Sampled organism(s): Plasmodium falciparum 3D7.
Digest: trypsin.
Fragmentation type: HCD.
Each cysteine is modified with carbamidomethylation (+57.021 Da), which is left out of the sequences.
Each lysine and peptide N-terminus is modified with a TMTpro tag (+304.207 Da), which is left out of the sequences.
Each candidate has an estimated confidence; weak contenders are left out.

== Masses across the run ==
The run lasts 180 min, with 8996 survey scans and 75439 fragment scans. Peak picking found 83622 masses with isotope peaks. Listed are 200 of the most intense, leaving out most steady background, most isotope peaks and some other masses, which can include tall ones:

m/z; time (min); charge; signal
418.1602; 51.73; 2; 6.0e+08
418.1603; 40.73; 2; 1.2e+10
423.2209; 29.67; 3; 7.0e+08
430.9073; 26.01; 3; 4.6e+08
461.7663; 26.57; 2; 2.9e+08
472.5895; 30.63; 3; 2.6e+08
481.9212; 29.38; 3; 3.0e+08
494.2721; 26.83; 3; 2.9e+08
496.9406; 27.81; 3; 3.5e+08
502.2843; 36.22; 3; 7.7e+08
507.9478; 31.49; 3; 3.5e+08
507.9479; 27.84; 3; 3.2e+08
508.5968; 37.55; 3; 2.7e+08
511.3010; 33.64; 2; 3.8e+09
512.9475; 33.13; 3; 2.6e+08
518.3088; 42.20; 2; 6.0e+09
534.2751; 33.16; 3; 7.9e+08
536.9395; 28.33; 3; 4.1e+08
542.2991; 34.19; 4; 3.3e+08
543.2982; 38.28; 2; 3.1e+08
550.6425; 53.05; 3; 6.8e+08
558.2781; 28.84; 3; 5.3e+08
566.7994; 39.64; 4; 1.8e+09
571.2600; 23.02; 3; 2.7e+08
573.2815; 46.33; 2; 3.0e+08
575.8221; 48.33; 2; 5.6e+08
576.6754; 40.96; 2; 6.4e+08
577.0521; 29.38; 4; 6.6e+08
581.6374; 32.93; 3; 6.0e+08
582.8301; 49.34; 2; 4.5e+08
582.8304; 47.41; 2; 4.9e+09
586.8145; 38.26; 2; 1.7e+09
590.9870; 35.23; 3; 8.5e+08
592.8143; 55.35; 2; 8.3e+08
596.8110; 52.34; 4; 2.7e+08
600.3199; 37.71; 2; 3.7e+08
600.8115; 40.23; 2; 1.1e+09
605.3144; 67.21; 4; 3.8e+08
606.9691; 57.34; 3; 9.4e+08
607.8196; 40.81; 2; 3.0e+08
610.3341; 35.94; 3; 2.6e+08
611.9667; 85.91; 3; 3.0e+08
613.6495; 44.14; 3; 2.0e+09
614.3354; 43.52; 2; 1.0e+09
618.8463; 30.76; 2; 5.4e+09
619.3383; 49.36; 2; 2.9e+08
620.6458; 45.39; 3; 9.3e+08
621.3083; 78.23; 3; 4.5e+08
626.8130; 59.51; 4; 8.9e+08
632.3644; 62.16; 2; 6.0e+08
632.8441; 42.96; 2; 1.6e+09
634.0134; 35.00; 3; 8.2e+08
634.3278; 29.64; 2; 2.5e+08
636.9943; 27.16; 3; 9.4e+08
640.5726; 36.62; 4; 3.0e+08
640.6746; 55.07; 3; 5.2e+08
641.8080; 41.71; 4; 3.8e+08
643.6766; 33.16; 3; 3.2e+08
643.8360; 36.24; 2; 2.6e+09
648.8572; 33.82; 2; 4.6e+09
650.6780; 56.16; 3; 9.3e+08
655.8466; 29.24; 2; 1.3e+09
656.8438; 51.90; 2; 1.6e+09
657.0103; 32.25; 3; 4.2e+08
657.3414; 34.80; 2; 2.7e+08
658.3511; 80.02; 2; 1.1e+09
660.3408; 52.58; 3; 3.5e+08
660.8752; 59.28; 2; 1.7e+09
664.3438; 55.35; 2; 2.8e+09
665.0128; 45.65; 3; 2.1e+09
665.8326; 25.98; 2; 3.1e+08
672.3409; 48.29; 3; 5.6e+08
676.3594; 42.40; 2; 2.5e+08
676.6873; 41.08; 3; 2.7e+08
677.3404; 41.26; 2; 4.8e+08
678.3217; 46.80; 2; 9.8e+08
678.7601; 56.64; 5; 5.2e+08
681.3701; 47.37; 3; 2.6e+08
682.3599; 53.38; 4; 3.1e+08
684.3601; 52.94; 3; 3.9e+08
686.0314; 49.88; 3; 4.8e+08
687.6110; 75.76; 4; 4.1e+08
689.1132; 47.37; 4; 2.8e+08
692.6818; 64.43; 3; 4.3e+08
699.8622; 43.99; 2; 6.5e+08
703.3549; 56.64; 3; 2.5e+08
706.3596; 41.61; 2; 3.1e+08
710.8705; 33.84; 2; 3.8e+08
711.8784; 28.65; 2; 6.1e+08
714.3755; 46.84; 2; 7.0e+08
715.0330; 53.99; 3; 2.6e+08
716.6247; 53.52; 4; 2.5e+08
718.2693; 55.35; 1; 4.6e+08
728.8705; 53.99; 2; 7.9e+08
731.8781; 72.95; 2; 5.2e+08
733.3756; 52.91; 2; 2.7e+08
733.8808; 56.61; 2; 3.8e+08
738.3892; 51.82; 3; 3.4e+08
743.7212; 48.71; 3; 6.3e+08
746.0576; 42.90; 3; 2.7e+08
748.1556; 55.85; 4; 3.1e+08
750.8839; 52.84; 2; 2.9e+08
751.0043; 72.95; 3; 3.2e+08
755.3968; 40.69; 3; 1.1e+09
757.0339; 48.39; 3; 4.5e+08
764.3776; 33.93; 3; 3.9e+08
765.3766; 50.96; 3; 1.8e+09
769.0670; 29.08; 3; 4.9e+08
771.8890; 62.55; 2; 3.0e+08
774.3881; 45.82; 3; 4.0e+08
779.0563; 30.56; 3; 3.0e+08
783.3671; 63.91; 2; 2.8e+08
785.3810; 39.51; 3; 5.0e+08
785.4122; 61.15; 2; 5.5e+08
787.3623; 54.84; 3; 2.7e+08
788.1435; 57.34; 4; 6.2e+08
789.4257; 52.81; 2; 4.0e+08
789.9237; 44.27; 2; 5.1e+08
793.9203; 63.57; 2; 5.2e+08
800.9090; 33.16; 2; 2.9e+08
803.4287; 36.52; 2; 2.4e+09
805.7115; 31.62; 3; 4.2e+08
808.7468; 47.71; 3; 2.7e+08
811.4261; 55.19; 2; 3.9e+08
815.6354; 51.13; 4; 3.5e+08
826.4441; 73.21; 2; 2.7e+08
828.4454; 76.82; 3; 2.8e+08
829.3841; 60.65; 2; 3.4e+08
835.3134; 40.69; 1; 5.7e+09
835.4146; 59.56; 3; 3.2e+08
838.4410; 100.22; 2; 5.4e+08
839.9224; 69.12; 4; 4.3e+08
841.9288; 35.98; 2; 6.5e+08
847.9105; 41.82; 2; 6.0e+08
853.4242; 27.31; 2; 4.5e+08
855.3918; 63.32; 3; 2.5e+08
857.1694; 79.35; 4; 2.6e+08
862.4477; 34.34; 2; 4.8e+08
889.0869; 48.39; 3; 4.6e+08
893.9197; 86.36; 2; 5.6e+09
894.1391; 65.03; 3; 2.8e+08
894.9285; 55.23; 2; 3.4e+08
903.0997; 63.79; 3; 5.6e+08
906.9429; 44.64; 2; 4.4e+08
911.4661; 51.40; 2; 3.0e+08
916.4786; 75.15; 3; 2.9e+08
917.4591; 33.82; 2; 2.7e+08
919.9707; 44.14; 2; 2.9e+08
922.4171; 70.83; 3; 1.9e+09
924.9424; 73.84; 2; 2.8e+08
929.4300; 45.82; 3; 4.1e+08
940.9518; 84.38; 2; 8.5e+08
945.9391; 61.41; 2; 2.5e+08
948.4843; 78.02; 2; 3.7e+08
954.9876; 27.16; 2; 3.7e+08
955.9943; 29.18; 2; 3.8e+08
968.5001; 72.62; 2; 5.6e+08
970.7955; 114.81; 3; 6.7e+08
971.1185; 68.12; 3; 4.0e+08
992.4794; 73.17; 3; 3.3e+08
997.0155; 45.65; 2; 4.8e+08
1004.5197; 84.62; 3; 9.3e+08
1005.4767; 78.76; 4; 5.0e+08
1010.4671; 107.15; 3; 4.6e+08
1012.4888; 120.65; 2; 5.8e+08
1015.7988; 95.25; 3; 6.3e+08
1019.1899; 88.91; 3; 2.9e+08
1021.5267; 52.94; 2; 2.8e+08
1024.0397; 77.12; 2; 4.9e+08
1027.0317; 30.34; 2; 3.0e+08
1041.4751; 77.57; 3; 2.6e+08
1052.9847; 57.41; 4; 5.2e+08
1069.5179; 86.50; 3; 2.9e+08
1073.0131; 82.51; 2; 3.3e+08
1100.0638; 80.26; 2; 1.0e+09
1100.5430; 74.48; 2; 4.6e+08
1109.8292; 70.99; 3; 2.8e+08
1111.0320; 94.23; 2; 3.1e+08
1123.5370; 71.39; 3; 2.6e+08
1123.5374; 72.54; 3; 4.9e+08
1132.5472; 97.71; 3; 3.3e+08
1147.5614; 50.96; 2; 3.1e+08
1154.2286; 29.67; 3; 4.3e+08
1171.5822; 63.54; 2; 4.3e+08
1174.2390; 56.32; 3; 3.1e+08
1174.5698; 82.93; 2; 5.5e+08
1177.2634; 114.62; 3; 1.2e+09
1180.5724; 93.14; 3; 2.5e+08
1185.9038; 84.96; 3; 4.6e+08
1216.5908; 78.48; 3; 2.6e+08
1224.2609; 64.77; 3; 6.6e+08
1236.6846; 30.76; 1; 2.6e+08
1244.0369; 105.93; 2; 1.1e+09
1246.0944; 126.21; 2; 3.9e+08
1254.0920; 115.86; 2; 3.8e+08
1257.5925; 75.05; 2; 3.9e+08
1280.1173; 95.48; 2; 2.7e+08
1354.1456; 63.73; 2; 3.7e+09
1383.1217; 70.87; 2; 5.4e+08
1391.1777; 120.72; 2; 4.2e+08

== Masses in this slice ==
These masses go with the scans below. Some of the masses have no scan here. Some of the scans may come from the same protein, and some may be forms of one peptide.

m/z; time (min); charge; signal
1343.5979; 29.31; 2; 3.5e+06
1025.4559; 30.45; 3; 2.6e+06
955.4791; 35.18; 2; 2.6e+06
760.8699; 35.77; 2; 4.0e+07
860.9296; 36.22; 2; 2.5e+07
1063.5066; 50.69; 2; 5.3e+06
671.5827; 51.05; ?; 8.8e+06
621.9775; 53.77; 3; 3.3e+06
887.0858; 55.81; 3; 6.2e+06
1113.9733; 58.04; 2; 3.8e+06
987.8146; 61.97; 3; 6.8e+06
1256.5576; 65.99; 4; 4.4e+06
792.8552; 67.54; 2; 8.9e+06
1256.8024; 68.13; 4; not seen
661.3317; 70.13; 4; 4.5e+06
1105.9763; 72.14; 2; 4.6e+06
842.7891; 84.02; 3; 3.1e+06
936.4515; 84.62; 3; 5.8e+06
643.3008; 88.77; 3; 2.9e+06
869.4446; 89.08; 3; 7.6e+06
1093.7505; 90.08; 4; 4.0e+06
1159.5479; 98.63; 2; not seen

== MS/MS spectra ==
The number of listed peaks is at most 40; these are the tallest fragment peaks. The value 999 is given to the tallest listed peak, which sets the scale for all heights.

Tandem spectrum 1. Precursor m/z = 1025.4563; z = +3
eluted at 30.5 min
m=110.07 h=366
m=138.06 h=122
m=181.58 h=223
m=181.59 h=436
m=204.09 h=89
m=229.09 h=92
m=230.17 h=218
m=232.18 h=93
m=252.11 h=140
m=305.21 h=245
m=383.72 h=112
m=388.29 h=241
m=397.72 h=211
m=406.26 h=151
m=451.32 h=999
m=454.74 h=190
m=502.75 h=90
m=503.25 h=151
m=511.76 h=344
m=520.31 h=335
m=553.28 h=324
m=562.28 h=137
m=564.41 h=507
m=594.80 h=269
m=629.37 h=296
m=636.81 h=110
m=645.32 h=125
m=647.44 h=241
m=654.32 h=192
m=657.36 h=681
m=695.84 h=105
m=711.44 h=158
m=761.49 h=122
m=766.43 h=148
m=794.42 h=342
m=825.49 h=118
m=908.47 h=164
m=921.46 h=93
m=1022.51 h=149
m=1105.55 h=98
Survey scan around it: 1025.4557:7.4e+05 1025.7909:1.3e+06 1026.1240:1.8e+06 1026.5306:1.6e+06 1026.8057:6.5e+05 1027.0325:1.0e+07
Matched peaks:
mz,ion
110.07,Imm-H
229.09,NN internal
252.11,NH internal
305.21,cleaved tag
397.72,b4++
406.26,b1+
451.32,y1+
454.74,b5++
502.75,b6-H2O++
503.25,b6-NH3++
511.76,b6++
520.31,b2+
553.28,b7-H2O++
562.28,b7++
564.41,y2+
629.37,a3+
647.44,y3-CH4SO+
654.32,b9-H3PO4++
657.36,b3+
711.44,y3+
761.49,y4-CH4SO+
766.43,a4+
794.42,b4+
825.49,y4+
908.47,b5+
1022.51,b6+
1105.55,b7-H2O+
Rank 1: TNHHNNTTT[+79.9663]TSSSSS[+79.9663]NNNM[+15.9949]LK (confidence 0.10); TNHHNNTTT[+79.9663]TSSSS[+79.9663]SNNNM[+15.9949]LK (confidence 0.10); TNHHNNTTT[+79.9663]TSSS[+79.9663]SSNNNM[+15.9949]LK (confidence 0.10); TNHHNNTTT[+79.9663]TSS[+79.9663]SSSNNNM[+15.9949]LK (confidence 0.10); other (confidence 0.60)

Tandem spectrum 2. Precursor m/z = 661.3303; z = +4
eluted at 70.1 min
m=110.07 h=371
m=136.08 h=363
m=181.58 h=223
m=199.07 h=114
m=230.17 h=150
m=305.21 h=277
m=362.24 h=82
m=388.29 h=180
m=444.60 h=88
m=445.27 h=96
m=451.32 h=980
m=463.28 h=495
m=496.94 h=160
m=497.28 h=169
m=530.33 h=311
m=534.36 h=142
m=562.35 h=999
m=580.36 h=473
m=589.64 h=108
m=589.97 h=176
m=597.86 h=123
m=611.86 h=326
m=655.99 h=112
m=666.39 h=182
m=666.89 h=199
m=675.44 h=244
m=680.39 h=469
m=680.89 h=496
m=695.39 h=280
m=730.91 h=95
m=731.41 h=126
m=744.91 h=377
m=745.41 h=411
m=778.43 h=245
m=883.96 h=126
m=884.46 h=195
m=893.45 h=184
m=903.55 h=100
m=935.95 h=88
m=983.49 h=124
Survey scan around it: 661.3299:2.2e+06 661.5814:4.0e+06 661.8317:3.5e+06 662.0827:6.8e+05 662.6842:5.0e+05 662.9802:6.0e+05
Matched peaks:
mz,ion
110.07,Imm-H
136.08,Imm-Y
305.21,cleaved tag
362.24,b1+
445.27,b2-H2O+
451.32,y1+
463.28,b2+
496.94,b10+++
497.28,b10+++ 13C
530.33,b7++
534.36,a3+
562.35,b3+
580.36,y2+
589.64,b12+++
589.97,b12+++ 13C
611.86,b8++
675.44,b4+
680.39,b9++
680.89,b9++ 13C
695.39,y3+
744.91,b10++
745.41,b10++ 13C
778.43,y4-H3PO4+
883.96,b12++
884.46,b12++ 13C
893.45,y5-H3PO4+
903.55,b6+
Rank 1: GTVIIDRYHEYDT[+79.9663]DEK (confidence 0.99)

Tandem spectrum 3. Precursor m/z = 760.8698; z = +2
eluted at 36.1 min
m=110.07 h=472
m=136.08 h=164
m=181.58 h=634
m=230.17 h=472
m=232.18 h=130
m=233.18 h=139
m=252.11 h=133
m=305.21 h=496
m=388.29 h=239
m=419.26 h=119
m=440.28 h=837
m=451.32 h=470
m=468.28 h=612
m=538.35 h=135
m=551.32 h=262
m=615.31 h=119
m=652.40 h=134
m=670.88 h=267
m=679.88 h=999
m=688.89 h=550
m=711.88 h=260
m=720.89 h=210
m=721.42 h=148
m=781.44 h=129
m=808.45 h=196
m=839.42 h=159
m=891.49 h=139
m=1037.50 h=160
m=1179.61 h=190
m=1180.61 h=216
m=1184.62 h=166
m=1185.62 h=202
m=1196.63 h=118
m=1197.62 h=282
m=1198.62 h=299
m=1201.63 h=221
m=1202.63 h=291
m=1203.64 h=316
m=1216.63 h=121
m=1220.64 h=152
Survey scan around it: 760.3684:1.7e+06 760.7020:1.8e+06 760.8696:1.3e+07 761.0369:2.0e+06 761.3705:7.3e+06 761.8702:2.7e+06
Matched peaks:
mz,ion
136.08,Imm-Y
305.21,cleaved tag
440.28,a1+
451.32,y1+
468.28,b1+
538.35,y2+
551.32,b2-CH4SO+
615.31,b2+
652.40,y3+
711.88,p-H3PO4++
721.42,y4-H3PO4+
808.45,y5-H3PO4+
Rank 1: YM[+15.9949]SS[+79.9663]NSK (confidence 0.90); YM[+15.9949]S[+79.9663]SNSK (confidence 0.10)

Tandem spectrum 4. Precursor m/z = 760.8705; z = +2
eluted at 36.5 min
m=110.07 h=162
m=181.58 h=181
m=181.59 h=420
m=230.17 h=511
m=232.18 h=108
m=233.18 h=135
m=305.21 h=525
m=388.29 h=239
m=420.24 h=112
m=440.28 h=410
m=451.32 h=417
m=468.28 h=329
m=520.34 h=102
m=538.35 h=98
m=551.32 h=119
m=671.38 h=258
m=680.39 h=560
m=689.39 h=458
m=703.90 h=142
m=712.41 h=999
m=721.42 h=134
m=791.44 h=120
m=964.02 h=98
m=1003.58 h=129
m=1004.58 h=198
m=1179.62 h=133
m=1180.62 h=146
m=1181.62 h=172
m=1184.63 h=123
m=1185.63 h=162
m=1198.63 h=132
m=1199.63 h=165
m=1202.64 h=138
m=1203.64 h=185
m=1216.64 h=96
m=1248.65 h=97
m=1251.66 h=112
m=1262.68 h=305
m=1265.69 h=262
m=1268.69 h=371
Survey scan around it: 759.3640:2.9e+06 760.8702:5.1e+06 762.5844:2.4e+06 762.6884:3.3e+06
The same precursor as scan 3 and at about the same time. Recurring here: scan 3's b1+, y1+ and y2+.
Matched peaks:
mz,ion
305.21,cleaved tag
440.28,a1+
451.32,y1+
468.28,b1+
520.34,y2-H2O+
538.35,y2+
551.32,b2-CH4SO+
721.42,y4-H3PO4+
Rank 1: YM[+15.9949]SS[+79.9663]NSK (confidence 0.65); YM[+15.9949]SSNS[+79.9663]K (confidence 0.20); YM[+15.9949]S[+79.9663]SNSK (confidence 0.10)

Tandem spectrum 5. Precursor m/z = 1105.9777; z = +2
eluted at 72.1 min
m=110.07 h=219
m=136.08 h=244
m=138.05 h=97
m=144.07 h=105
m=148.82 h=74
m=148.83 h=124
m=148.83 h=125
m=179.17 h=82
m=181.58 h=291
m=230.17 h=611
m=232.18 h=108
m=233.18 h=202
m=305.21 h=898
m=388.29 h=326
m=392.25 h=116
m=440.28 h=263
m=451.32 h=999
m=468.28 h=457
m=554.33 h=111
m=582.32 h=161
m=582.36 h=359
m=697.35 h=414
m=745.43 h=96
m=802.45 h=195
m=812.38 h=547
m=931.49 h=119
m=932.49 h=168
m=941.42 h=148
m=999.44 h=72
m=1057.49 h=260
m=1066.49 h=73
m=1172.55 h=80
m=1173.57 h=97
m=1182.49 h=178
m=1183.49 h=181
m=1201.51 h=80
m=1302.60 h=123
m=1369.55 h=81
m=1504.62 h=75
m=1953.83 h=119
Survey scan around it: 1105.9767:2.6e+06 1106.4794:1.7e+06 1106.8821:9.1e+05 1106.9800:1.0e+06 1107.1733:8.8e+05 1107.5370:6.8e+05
Matched peaks:
mz,ion
136.08,Imm-Y
305.21,cleaved tag
440.28,a1+
451.32,y1+
468.28,b1+
554.33,a2+
582.32,b2+
582.36,y2+
697.35,b3+
745.43,y3+
802.45,y4+
812.38,b4+
931.49,y5+
941.42,b5+
1172.55,y8-H3PO4+
1173.57,y8-H3PO4+ 13C
1182.49,b8-H3PO4+
1183.49,b8-H3PO4+ 13C
Rank 1: YNDDEGS[+79.9663]DEGYMK (confidence 0.99)

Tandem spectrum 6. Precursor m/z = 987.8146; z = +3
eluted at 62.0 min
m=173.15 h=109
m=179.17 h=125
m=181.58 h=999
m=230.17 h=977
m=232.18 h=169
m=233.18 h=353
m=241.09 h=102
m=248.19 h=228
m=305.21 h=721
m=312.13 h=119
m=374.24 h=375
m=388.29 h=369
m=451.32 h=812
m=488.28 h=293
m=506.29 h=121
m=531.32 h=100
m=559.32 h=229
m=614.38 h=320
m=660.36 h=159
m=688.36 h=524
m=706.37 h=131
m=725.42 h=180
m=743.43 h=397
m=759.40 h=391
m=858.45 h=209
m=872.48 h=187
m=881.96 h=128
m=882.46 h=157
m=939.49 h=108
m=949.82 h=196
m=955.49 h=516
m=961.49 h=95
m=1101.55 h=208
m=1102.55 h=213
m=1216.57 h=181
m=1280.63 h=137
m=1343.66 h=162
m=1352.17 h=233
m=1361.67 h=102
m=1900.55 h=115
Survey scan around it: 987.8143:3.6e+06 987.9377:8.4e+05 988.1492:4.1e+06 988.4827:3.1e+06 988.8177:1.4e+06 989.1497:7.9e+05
Matched peaks:
mz,ion
305.21,cleaved tag
451.32,y1+
488.28,b2-H3PO4+
559.32,b3-H3PO4+
614.38,y2+
688.36,b4-H3PO4+
725.42,y3-H2O+
743.43,y3+
759.40,b5-H3PO4+
858.45,y4+
872.48,b6-H3PO4+
881.96,y9++
882.46,y9++ 13C
1101.55,b8-H3PO4+
1102.55,b8-H3PO4+ 13C
1216.57,y7+
Rank 1: S[+79.9663]NAEALNDNKNDEDEYK (confidence 0.99)

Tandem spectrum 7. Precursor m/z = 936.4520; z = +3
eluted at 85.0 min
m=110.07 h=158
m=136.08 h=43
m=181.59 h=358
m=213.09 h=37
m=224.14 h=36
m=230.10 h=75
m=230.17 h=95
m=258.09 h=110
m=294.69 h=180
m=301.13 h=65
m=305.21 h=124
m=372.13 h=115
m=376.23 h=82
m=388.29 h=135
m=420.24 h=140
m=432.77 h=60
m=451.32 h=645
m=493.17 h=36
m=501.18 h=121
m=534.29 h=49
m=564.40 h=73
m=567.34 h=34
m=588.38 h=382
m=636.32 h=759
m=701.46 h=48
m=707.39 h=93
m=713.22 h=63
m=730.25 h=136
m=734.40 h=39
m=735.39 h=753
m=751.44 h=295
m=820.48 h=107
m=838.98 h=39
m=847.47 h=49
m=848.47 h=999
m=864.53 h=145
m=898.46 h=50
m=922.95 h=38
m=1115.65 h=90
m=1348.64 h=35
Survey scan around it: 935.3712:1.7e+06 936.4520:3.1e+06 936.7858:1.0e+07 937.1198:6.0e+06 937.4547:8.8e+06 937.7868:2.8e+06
Matched peaks:
mz,ion
110.07,Imm-H
136.08,Imm-Y
305.21,cleaved tag
432.77,y4++
451.32,y1+
534.29,b2+
564.40,y2+
701.46,y3+
864.53,y4+
Rank 1: NDLS[+79.9663]DEVDNTNDINYHIK (confidence 0.60); NDLSDEVDNT[+79.9663]NDINYHIK (confidence 0.30)

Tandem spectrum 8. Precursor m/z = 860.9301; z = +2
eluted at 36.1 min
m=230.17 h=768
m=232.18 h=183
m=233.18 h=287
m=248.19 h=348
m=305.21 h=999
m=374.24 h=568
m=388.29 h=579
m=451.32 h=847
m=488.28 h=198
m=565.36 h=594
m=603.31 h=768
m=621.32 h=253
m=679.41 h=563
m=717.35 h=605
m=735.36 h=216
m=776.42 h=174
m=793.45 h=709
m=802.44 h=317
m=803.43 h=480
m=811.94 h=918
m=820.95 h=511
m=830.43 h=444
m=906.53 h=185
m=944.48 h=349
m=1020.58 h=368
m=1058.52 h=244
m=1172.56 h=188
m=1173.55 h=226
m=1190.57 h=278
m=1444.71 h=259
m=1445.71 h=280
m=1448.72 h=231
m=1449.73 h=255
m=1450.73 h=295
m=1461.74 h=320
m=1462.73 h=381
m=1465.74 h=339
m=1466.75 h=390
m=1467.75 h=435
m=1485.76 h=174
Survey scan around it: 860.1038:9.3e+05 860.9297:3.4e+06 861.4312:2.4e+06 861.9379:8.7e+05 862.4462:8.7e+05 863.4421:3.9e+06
Matched peaks:
mz,ion
305.21,cleaved tag
451.32,y1+
488.28,b2-H3PO4+
565.36,y2+
603.31,b3-H3PO4+
679.41,y3+
717.35,b4-H3PO4+
776.42,y4-NH3+
793.45,y4+
811.94,p-H3PO4++
830.43,b5-H3PO4+
906.53,y5+
944.48,b6-H3PO4+
1020.58,y6+
1058.52,b7-H3PO4+
1172.56,b8-H3PO4+
Rank 1: S[+79.9663]NDNLNNNK (confidence 0.99)

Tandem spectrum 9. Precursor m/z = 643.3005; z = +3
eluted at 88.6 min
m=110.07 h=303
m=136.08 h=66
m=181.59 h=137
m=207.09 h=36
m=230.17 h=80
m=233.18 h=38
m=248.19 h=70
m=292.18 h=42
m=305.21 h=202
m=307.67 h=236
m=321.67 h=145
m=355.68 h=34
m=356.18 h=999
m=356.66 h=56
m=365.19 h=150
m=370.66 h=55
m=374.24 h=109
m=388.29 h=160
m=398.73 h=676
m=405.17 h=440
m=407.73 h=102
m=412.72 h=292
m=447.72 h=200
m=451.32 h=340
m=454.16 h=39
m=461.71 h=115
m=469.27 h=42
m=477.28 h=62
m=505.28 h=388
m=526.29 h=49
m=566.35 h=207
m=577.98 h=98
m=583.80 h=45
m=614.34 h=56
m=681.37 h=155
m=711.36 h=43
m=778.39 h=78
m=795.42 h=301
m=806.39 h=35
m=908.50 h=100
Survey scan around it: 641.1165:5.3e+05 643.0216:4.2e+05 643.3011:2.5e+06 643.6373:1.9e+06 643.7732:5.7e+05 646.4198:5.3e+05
Matched peaks:
mz,ion
110.07,Imm-H
305.21,cleaved tag
321.67,b3-H3PO4++
370.66,b3++
405.17,b4-H3PO4++
451.32,y1+
454.16,b4++
461.71,b5-H3PO4++
505.28,b2-H3PO4+
566.35,y2+
614.34,y8-H3PO4++
681.37,y3+
778.39,y4-NH3+
795.42,y4+
908.50,y5+
Rank 1: S[+79.9663]MHS[+79.9663]LLNDDK (confidence 0.99)

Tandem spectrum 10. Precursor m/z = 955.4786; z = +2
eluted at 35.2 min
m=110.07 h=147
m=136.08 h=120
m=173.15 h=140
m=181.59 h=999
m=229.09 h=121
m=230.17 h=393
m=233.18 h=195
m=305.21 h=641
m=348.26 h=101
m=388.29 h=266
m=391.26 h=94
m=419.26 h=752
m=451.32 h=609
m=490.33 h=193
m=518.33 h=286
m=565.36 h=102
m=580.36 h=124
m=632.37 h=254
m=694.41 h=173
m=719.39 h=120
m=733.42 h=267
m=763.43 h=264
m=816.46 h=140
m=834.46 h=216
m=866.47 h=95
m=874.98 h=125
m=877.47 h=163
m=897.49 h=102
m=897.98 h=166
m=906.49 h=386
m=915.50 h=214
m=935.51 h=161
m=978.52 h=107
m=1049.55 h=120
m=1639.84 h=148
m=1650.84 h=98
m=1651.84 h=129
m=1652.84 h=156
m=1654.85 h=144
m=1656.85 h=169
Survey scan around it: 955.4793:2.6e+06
Matched peaks:
mz,ion
305.21,cleaved tag
391.26,a1+
419.26,b1+
451.32,y1+
490.33,a2+
518.33,b2+
580.36,y2+
632.37,b3+
694.41,y3+
733.42,b4+
763.43,y4-H3PO4+
816.46,b5-H2O+
834.46,b5+
877.47,y5-H3PO4+
906.49,p-H3PO4++
935.51,b6+
978.52,y6-H3PO4+
1049.55,b7+
Rank 1: NVNTTTNS[+79.9663]NEK (confidence 0.99)

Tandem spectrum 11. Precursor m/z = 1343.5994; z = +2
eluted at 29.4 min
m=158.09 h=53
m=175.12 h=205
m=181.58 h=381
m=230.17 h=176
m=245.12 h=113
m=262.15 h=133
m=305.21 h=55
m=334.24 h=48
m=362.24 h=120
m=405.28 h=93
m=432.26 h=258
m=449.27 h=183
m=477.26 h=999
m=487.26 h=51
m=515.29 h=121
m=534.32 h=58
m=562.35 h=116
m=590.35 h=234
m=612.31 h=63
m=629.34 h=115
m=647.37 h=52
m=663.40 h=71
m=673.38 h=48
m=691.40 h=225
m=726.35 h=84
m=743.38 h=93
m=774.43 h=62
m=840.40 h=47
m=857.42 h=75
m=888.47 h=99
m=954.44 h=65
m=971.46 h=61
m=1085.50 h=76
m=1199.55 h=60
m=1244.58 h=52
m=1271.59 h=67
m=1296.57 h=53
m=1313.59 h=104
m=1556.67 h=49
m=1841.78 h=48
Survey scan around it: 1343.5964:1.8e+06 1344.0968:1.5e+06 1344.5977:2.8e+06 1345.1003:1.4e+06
Matched peaks:
mz,ion
158.09,y1-NH3+
175.12,y1+
245.12,y2-NH3+
262.15,y2+
305.21,cleaved tag
334.24,a1+
362.24,b1+
432.26,y4+
449.27,a2+
477.26,b2+
515.29,y5-CH4SO+
562.35,a3+
590.35,b3+
629.34,y6-CH4SO+
663.40,a4+
673.38,b4-H2O+
691.40,b4+
743.38,y7-CH4SO+
774.43,b5-CH4SO+
857.42,y8-CH4SO+
888.47,b6-CH4SO+
971.46,y9-CH4SO+
1085.50,y10-CH4SO+
1199.55,y11-CH4SO+
1313.59,y12-CH4SO+
1556.67,y14-CH4SO+
Rank 1: GDITM[+15.9949]NNNENNNNNNNM[+15.9949]GISR (confidence 0.90)

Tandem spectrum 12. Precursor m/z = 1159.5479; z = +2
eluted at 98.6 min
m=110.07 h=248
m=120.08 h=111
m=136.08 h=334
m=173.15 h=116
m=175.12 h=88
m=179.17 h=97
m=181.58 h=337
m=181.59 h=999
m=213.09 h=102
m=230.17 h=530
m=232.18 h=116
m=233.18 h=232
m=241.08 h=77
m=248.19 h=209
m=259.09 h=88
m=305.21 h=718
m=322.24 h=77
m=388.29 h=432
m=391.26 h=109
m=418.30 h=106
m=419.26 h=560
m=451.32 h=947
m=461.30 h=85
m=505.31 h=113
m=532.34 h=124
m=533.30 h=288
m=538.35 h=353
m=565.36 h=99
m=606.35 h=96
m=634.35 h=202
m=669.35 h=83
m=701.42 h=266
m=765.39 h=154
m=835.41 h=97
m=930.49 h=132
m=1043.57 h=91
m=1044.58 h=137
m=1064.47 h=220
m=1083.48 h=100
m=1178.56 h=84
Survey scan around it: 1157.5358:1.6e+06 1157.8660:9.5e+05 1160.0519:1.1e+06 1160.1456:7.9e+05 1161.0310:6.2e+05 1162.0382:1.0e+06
Matched peaks:
mz,ion
136.08,Imm-Y
305.21,cleaved tag
391.26,a1+
419.26,b1+
451.32,y1+
505.31,a2+
533.30,b2+
538.35,y2+
606.35,a3+
634.35,b3+
701.42,y3+
765.39,b4+
930.49,y5+
1043.57,y6+
1064.47,b7-H3PO4+
Rank 1: NNTMS[+79.9663]DDILNDYSK (confidence 0.99)

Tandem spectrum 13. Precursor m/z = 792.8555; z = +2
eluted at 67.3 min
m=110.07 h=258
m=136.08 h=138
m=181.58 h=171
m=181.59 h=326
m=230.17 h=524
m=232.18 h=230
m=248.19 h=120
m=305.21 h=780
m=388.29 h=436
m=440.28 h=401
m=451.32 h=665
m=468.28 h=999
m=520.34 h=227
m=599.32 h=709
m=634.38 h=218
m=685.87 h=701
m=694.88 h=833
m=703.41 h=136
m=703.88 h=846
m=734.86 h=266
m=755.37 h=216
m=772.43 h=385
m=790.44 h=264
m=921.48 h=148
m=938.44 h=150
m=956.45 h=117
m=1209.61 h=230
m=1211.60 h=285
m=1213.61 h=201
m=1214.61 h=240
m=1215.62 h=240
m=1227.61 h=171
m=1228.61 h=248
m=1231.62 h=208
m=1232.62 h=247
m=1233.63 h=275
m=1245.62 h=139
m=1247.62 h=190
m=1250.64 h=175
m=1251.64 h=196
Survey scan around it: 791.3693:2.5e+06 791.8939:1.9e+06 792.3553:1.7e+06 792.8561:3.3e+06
Matched peaks:
mz,ion
136.08,Imm-Y
305.21,cleaved tag
440.28,a1+
451.32,y1+
468.28,b1+
520.34,y2-H3PO4+
599.32,b2+
634.38,y3-H3PO4+
755.37,b4-H3PO4+
Rank 1: YMSS[+79.9663]NS[+79.9663]K (confidence 0.75); YMS[+79.9663]SNS[+79.9663]K (confidence 0.15)

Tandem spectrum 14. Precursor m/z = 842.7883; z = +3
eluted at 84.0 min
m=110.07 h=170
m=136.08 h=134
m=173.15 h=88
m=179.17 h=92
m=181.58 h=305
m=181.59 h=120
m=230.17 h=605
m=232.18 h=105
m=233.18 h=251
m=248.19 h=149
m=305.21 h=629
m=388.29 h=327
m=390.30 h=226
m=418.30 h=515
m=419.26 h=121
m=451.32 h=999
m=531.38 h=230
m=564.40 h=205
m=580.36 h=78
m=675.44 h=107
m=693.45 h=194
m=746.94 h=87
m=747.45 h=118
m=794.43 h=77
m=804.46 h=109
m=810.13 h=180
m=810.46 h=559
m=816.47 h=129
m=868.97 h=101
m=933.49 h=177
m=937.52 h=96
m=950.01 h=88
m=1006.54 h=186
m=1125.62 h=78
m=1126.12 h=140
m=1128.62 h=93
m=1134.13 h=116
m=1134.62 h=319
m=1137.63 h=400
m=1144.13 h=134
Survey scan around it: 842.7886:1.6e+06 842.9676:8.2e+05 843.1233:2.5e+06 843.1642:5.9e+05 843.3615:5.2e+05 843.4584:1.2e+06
Matched peaks:
mz,ion
305.21,cleaved tag
390.30,a1+
418.30,b1+
451.32,y1+
531.38,b2+
564.40,y2+
675.44,y3-H2O+
693.45,y3+
747.45,b4+
810.13,p-H3PO4+++
937.52,y5+
1006.54,y6-H3PO4+
Rank 1: IISEKNES[+79.9663]EDEIK (confidence 0.98)

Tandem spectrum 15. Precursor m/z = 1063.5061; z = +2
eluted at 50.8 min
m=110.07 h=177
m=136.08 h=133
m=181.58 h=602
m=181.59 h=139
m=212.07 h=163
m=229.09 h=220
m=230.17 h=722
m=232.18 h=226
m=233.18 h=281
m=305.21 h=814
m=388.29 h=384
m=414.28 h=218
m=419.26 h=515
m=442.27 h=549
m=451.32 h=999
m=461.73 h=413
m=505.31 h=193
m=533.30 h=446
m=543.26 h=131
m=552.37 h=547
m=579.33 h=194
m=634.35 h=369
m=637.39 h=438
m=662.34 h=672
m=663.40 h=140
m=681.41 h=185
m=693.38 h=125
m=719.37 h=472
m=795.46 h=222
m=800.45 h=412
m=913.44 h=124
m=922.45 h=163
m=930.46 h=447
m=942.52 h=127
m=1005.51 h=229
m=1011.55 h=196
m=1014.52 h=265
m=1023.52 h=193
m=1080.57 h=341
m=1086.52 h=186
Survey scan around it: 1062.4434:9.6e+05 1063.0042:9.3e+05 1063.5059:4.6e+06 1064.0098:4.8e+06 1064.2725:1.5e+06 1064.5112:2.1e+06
Matched peaks:
mz,ion
305.21,cleaved tag
419.26,b1+
451.32,y1+
505.31,a2+
533.30,b2+
552.37,y2+
634.35,a3+
662.34,b3+
663.40,y3-H2O+
681.41,y3+
719.37,b4+
795.46,y4+
913.44,b6-NH3+
930.46,b6+
942.52,y5+
1011.55,y6-H3PO4+
1014.52,p-H3PO4++
1086.52,b8-H3PO4+
Rank 1: NNEGPNSS[+79.9663]FNETK (confidence 0.95)

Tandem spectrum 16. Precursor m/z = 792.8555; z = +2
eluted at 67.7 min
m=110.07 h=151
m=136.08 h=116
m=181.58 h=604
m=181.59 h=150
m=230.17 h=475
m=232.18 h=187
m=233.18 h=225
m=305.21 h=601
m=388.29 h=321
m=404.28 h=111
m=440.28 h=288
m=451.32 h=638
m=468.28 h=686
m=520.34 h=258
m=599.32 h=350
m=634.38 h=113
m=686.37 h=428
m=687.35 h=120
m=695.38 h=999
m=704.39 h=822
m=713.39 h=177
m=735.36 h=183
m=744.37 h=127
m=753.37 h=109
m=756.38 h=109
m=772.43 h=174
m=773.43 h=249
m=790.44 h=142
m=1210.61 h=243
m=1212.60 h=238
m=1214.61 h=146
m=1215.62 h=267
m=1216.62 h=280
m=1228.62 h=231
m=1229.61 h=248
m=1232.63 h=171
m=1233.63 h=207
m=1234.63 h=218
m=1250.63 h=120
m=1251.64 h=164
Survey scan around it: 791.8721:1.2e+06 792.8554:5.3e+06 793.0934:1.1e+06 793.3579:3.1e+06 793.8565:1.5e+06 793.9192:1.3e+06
Matched peaks:
mz,ion
136.08,Imm-Y
305.21,cleaved tag
440.28,a1+
451.32,y1+
468.28,b1+
520.34,y2-H3PO4+
599.32,b2+
634.38,y3-H3PO4+
Rank 1: YMSS[+79.9663]NS[+79.9663]K (confidence 0.70); YMS[+79.9663]SNS[+79.9663]K (confidence 0.25)

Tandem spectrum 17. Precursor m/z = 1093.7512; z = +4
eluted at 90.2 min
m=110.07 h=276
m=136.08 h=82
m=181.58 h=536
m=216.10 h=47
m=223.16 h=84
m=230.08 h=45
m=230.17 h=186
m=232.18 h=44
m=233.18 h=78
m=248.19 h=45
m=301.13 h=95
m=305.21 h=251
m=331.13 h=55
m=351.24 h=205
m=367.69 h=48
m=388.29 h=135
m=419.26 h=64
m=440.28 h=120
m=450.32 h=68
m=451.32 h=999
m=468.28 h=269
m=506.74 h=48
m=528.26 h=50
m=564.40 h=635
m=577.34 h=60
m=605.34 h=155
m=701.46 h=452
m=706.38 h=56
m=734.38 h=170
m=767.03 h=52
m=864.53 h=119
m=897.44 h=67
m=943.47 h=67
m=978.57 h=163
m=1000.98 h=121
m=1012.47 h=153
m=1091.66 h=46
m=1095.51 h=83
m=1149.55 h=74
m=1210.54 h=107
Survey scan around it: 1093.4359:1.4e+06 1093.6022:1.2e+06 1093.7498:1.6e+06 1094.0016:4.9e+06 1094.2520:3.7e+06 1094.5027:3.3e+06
Matched peaks:
mz,ion
110.07,Imm-H
136.08,Imm-Y
216.10,NT internal
230.08,ND internal
301.13,YH internal
305.21,cleaved tag
331.13,DNT internal
351.24,y3++
367.69,b3++
440.28,a1+
451.32,y1+
468.28,b1+
506.74,b5++
528.26,INYH internal
564.40,y2+
577.34,a2+
605.34,b2+
701.46,y3+
706.38,a3+
734.38,b3+
864.53,y4+
897.44,b4+
943.47,b10-H3PO4++
978.57,y5+
1000.98,b11-H3PO4++
1012.47,b5+
1091.66,y6+
1095.51,b6-H3PO4+
1210.54,b7-H3PO4+
Rank 1: YHEYDT[+79.9663]DEKNDLS[+79.9663]DEVDNTNDINYHIK (confidence 0.65); YHEYDT[+79.9663]DEKNDLSDEVDNT[+79.9663]NDINYHIK (confidence 0.30)

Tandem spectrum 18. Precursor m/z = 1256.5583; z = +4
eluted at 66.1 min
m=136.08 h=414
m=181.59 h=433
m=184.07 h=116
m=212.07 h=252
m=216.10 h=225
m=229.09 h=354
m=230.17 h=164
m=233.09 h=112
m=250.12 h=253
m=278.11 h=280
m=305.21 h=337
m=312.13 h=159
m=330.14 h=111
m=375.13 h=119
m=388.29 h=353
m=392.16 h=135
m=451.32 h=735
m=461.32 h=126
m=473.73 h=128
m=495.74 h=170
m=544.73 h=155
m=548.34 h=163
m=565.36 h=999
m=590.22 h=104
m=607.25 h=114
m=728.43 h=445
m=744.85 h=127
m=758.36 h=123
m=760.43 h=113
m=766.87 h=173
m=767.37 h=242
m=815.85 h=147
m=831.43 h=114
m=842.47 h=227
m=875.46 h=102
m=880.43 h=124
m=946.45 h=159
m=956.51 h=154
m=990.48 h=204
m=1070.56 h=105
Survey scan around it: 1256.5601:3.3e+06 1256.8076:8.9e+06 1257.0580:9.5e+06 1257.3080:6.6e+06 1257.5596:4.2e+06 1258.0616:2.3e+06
Matched peaks:
mz,ion
136.08,Imm-Y
216.10,NT internal
229.09,NN internal
250.12,NY-CO internal
278.11,NY internal
305.21,cleaved tag
312.13,NNT-H2O internal
330.14,NNT internal
392.16,NYN internal
451.32,y1+
461.32,b1+
495.74,b6-H3PO4++
544.73,b6++
548.34,y2-NH3+
565.36,y2+
728.43,y3+
760.43,b4-H3PO4+
766.87,b11-H3PO4++
767.37,b11-H3PO4++ 13C
815.85,b11++
842.47,y4+
875.46,b5-H3PO4+
880.43,b13-H3PO4++
956.51,y5+
990.48,b6-H3PO4+
1070.56,y6+
Rank 1: RETS[+79.9663]DDISNNNINYNNTNYNNTNYNNTNYNNNNYNK (confidence 0.60); RET[+79.9663]SDDISNNNINYNNTNYNNTNYNNTNYNNNNYNK (confidence 0.30)

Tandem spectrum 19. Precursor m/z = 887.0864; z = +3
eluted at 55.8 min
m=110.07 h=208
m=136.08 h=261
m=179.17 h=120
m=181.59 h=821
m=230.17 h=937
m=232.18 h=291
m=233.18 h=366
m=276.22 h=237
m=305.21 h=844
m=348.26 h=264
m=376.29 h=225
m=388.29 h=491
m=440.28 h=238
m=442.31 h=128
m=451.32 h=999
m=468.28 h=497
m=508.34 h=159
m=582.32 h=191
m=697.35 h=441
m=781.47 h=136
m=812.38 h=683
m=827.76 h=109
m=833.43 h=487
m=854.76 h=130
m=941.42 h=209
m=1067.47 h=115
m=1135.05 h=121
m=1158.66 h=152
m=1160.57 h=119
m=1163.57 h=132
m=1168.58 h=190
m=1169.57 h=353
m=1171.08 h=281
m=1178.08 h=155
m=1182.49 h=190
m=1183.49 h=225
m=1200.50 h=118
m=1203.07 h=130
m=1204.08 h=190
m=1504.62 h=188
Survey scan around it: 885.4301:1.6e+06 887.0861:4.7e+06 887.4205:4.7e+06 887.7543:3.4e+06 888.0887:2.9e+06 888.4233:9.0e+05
Compared with scan 5, this peptide measures about 448.30 Da heavier. Shared peaks include scan 5's b1+, b2+, b3+, b4+, b5+ and y1+.
Matched peaks:
mz,ion
136.08,Imm-Y
305.21,cleaved tag
440.28,a1+
442.31,y2++
451.32,y1+
468.28,b1+
582.32,b2+
697.35,b3+
812.38,b4+
941.42,b5+
1067.47,b7-H3PO4+
1182.49,b8-H3PO4+
1183.49,b8-H3PO4+ 13C
Rank 1: YNDDEGS[+79.9663]DEGYM[+15.9949]KK (confidence 0.60); YNDDEGSDEGY[+79.9663]M[+15.9949]KK (confidence 0.35)

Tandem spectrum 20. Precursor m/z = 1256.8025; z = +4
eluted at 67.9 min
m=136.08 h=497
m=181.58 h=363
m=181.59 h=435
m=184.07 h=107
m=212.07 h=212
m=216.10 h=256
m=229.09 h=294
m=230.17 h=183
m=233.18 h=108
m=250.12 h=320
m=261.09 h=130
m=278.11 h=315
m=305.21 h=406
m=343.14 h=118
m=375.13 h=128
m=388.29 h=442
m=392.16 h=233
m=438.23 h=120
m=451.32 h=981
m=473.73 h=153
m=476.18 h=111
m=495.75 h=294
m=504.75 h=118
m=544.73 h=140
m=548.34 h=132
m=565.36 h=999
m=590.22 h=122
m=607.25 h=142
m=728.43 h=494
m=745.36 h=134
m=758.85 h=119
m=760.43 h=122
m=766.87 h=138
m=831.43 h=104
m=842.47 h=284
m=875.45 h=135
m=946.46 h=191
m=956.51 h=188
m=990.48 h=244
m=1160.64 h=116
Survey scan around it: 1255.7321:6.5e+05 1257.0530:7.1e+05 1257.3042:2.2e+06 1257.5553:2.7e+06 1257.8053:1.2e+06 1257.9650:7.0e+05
Matched peaks:
mz,ion
136.08,Imm-Y
216.10,NT internal
229.09,NN internal
250.12,NY-CO internal
278.11,NY internal
305.21,cleaved tag
343.14,NNN internal
392.16,NYN internal
438.23,b5-H3PO4++
451.32,y1+
495.75,b6-H3PO4++
544.73,b6++
548.34,y2-NH3+
565.36,y2+
728.43,y3+
760.43,b4-H3PO4+
766.87,b11-H3PO4++
842.47,y4+
875.45,b5-H3PO4+
956.51,y5+
990.48,b6-H3PO4+
Rank 1: RETS[+79.9663]DDISNNNINYNNTNYNNTNYNNTNYNNNNYNK isolated at M+1 (confidence 0.10); RET[+79.9663]SDDISNNNINYNNTNYNNTNYNNTNYNN[+0.9840]NNYNK (confidence 0.10); RET[+79.9663]SDDISNNNINYN[+0.9840]NTNYNNTNYNNTNYNNNNYNK (confidence 0.05); RET[+79.9663]SDDISNNNINYNNTNYNNTNYN[+0.9840]NTNYNNNNYNK (confidence 0.05); other (confidence 0.70)

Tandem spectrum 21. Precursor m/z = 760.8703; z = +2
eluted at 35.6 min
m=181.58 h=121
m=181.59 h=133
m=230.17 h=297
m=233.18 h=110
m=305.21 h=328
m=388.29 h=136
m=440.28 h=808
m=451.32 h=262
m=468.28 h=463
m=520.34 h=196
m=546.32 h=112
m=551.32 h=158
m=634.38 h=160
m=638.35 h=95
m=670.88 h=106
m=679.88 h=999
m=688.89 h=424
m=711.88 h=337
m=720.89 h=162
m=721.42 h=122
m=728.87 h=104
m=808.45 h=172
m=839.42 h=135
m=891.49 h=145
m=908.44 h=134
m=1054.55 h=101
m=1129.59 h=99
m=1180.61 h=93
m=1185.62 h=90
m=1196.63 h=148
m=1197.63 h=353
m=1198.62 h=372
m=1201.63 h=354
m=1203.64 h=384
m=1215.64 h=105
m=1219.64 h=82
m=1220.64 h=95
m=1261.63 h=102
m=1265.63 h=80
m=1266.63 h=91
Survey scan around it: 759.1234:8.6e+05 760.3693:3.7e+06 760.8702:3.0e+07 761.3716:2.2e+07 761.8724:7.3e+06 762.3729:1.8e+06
Matched peaks:
mz,ion
305.21,cleaved tag
440.28,a1+
451.32,y1+
468.28,b1+
520.34,y2-H3PO4+
551.32,b2-CH4SO+
634.38,y3-H3PO4+
638.35,b3-CH4SO+
711.88,p-H3PO4++
721.42,y4-H3PO4+
728.87,p-CH4SO++
808.45,y5-H3PO4+
839.42,b5-CH4SO+
Rank 1: YM[+15.9949]SSNS[+79.9663]K (confidence 0.98)

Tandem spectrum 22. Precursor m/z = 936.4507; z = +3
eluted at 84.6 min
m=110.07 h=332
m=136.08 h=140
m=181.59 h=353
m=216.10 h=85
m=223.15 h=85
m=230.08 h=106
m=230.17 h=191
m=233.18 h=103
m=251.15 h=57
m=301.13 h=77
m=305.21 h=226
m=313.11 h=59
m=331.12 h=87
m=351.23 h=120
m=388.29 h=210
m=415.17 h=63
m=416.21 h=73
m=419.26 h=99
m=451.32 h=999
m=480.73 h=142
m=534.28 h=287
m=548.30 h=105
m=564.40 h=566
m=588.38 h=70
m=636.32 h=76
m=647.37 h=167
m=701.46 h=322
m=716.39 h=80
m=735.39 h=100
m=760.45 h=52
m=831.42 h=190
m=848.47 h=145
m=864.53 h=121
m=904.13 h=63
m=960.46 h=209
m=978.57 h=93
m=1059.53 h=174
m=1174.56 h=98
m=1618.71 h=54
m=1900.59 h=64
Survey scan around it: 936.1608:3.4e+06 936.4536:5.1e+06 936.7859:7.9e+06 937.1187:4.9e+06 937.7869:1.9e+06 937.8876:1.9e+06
Matched peaks:
mz,ion
110.07,Imm-H
136.08,Imm-Y
216.10,NT internal
223.15,HI-CO internal
230.08,DN internal
251.15,HI internal
301.13,YH internal
305.21,cleaved tag
313.11,DNT-H2O internal
331.12,DNT internal
351.23,y3++
415.17,NYH internal
419.26,b1+
451.32,y1+
534.28,b2+
564.40,y2+
647.37,b3+
701.46,y3+
716.39,b4-H3PO4+
831.42,b5-H3PO4+
864.53,y4+
960.46,b6-H3PO4+
978.57,y5+
1059.53,b7-H3PO4+
1174.56,b8-H3PO4+
1618.71,b12-H3PO4+
Rank 1: NDLS[+79.9663]DEVDNTNDINYHIK (confidence 0.99)

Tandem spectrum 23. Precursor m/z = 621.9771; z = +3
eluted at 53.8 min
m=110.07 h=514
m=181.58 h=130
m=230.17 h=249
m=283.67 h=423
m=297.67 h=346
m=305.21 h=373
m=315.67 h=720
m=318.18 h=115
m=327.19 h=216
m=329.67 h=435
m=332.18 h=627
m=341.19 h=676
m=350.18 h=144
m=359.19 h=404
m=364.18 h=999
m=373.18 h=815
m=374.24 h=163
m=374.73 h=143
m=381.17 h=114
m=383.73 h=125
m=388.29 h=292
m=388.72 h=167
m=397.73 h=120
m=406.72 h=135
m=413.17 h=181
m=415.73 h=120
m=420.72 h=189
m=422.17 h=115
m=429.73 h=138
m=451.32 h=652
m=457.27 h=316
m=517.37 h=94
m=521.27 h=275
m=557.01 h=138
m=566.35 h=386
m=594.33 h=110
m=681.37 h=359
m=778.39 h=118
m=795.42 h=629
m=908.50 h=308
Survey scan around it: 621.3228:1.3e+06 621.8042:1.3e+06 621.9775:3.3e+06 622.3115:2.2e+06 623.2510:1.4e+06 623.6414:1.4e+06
Compared with scan 9, the neutral mass is about 63.97 Da lighter. The peaks in common include scan 9's y1+, y2+, y3+, y4+ and y5+. Shifted by that mass, divided by the ion's charge: scan 9's b4++ to 422.17.
Matched peaks:
mz,ion
110.07,Imm-H
305.21,cleaved tag
329.67,b3-H3PO4++
373.18,b4-H3PO4++
413.17,b4-H2O++
422.17,b4++
429.73,b5-H3PO4++
451.32,y1+
521.27,b2-H3PO4+
566.35,y2+
681.37,y3+
778.39,y4-NH3+
795.42,y4+
908.50,y5+
Rank 1: S[+79.9663]M[+15.9949]HSLLNDDK (confidence 0.99)

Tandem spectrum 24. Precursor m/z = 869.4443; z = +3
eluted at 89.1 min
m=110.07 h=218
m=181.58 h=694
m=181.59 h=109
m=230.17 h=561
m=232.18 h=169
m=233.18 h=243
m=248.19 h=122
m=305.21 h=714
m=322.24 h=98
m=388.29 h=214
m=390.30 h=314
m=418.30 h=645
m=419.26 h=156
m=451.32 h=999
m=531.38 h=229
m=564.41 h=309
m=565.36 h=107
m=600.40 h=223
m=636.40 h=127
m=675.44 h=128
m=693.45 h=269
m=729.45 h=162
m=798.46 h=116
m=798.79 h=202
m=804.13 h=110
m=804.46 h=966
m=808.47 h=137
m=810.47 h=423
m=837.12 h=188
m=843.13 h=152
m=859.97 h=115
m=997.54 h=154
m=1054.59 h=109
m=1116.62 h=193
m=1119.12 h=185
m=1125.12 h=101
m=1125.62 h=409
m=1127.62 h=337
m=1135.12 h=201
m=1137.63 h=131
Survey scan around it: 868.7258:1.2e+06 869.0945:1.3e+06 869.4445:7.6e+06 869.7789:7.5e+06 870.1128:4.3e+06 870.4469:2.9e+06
Compared with scan 14, this peptide measures about 79.97 Da heavier. Shared peaks include scan 14's b1+, b2+, y1+, y2+ and y3+.
Matched peaks:
mz,ion
305.21,cleaved tag
390.30,a1+
418.30,b1+
451.32,y1+
531.38,b2+
564.41,y2+
600.40,b3-H3PO4+
675.44,y3-H2O+
693.45,y3+
729.45,b4-H3PO4+
808.47,y4+
Rank 1: IIS[+79.9663]EKNES[+79.9663]EDEIK (confidence 0.99)

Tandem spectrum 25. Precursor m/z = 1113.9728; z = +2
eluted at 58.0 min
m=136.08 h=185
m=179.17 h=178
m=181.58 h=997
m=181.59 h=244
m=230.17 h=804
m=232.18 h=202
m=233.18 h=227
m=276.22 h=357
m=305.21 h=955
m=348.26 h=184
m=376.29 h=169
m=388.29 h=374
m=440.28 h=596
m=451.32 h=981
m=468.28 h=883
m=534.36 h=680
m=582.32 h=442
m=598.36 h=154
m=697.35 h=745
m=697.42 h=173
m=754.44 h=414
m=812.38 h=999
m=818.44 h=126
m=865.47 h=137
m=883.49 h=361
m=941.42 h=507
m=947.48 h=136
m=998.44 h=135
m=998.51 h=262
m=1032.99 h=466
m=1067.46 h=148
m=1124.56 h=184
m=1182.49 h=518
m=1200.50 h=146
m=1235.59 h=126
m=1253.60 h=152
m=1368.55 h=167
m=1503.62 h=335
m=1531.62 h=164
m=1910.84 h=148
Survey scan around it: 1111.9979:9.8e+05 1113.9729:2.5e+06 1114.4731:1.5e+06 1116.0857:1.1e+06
Compared with scan 5, the neutral mass is about 15.99 Da heavier. The peaks in common include scan 5's b1+, b2+, b3+, b4+, b5+ and y1+. Moved by the same mass: that scan's y2+ to 598.36, y4+ to 818.44, y5+ to 947.48.
Matched peaks:
mz,ion
136.08,Imm-Y
305.21,cleaved tag
440.28,a1+
451.32,y1+
468.28,b1+
534.36,y2-CH4SO+
582.32,b2+
598.36,y2+
697.35,b3+
697.42,y3-CH4SO+
754.44,y4-CH4SO+
812.38,b4+
818.44,y4+
883.49,y5-CH4SO+
941.42,b5+
947.48,y5+
998.44,b6+
998.51,y6-CH4SO+
1067.46,b7-H3PO4+
1182.49,b8-H3PO4+
1368.55,b10-H3PO4+
1531.62,b11-H3PO4+
Rank 1: YNDDEGS[+79.9663]DEGYM[+15.9949]K (confidence 0.99)

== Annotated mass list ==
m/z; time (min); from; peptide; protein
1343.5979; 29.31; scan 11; GDITM[+15.9949]NNNENNNNNNNM[+15.9949]GISR; Erythrocyte membrane-associated antigen (Q8IC35)
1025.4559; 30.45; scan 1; TNHHNNTTT[+79.9663]TSSSSS[+79.9663]NNNM[+15.9949]LK (only a guess); Erythrocyte membrane-associated antigen (Q8IC35), if the peptide is right
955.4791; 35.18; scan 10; NVNTTTNS[+79.9663]NEK; GRAM domain-containing protein (A0A146M1U1)
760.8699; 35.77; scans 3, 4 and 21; YM[+15.9949]SSNS[+79.9663]K; Erythrocyte membrane-associated antigen (Q8IC35)
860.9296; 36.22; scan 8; S[+79.9663]NDNLNNNK; Erythrocyte membrane-associated antigen (Q8IC35)
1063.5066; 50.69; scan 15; NNEGPNSS[+79.9663]FNETK; Erythrocyte membrane-associated antigen (Q8IC35)
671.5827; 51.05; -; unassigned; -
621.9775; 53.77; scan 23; S[+79.9663]M[+15.9949]HSLLNDDK; GRAM domain-containing protein (A0A146M1U1)
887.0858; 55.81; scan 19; YNDDEGS[+79.9663]DEGYM[+15.9949]KK (site uncertain); rRNA (Cytosine-C(5))-methyltransferase, putative (Q8II69)
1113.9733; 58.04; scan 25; YNDDEGS[+79.9663]DEGYM[+15.9949]K; rRNA (Cytosine-C(5))-methyltransferase, putative (Q8II69)
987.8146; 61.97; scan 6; S[+79.9663]NAEALNDNKNDEDEYK; rRNA (Cytosine-C(5))-methyltransferase, putative (Q8II69)
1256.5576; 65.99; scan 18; RETS[+79.9663]DDISNNNINYNNTNYNNTNYNNTNYNNNNYNK (site uncertain); Erythrocyte membrane-associated antigen (Q8IC35)
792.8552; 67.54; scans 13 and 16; YMSS[+79.9663]NS[+79.9663]K (site uncertain); Erythrocyte membrane-associated antigen (Q8IC35)
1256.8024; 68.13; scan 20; RETS[+79.9663]DDISNNNINYNNTNYNNTNYNNTNYNNNNYNK isolated at M+1 (only a guess); Erythrocyte membrane-associated antigen (Q8IC35), if the peptide is right
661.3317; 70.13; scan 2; GTVIIDRYHEYDT[+79.9663]DEK; GRAM domain-containing protein (A0A146M1U1)
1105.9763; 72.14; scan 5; YNDDEGS[+79.9663]DEGYMK; rRNA (Cytosine-C(5))-methyltransferase, putative (Q8II69)
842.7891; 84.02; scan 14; IISEKNES[+79.9663]EDEIK; GRAM domain-containing protein (A0A146M1U1)
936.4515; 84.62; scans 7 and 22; NDLS[+79.9663]DEVDNTNDINYHIK; GRAM domain-containing protein (A0A146M1U1)
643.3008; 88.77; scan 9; S[+79.9663]MHS[+79.9663]LLNDDK; GRAM domain-containing protein (A0A146M1U1)
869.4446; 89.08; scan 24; IIS[+79.9663]EKNES[+79.9663]EDEIK; GRAM domain-containing protein (A0A146M1U1)
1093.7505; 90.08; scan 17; YHEYDT[+79.9663]DEKNDLS[+79.9663]DEVDNTNDINYHIK (site uncertain); GRAM domain-containing protein (A0A146M1U1)
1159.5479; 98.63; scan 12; NNTMS[+79.9663]DDILNDYSK; Erythrocyte membrane-associated antigen (Q8IC35)

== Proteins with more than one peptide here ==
- Scans 2, 7, 9, 10, 14, 17, 22, 23 and 24: 6 peptides of GRAM domain-containing protein (PF3D7_0803600.1, A0A146M1U1). These scans cover residues 63-73, 828-850 and 1177-1210 of its 1599 residues.
- Scans 3, 4, 8, 11, 12, 13, 15, 16, 18 and 21: 6 peptides of Erythrocyte membrane-associated antigen (PF3D7_0703500, Q8IC35). These scans cover residues 238-250, 469-477, 489-524, 696-716, 1010-1016 and 1738-1751 of its 2299 residues. Scans 1 and 20 may belong here too.
- Scans 5, 6, 19 and 25: 3 peptides of rRNA (Cytosine-C(5))-methyltransferase, putative (PF3D7_1129400, Q8II69). These scans cover residues 2-18 and 105-118 of its 634 residues.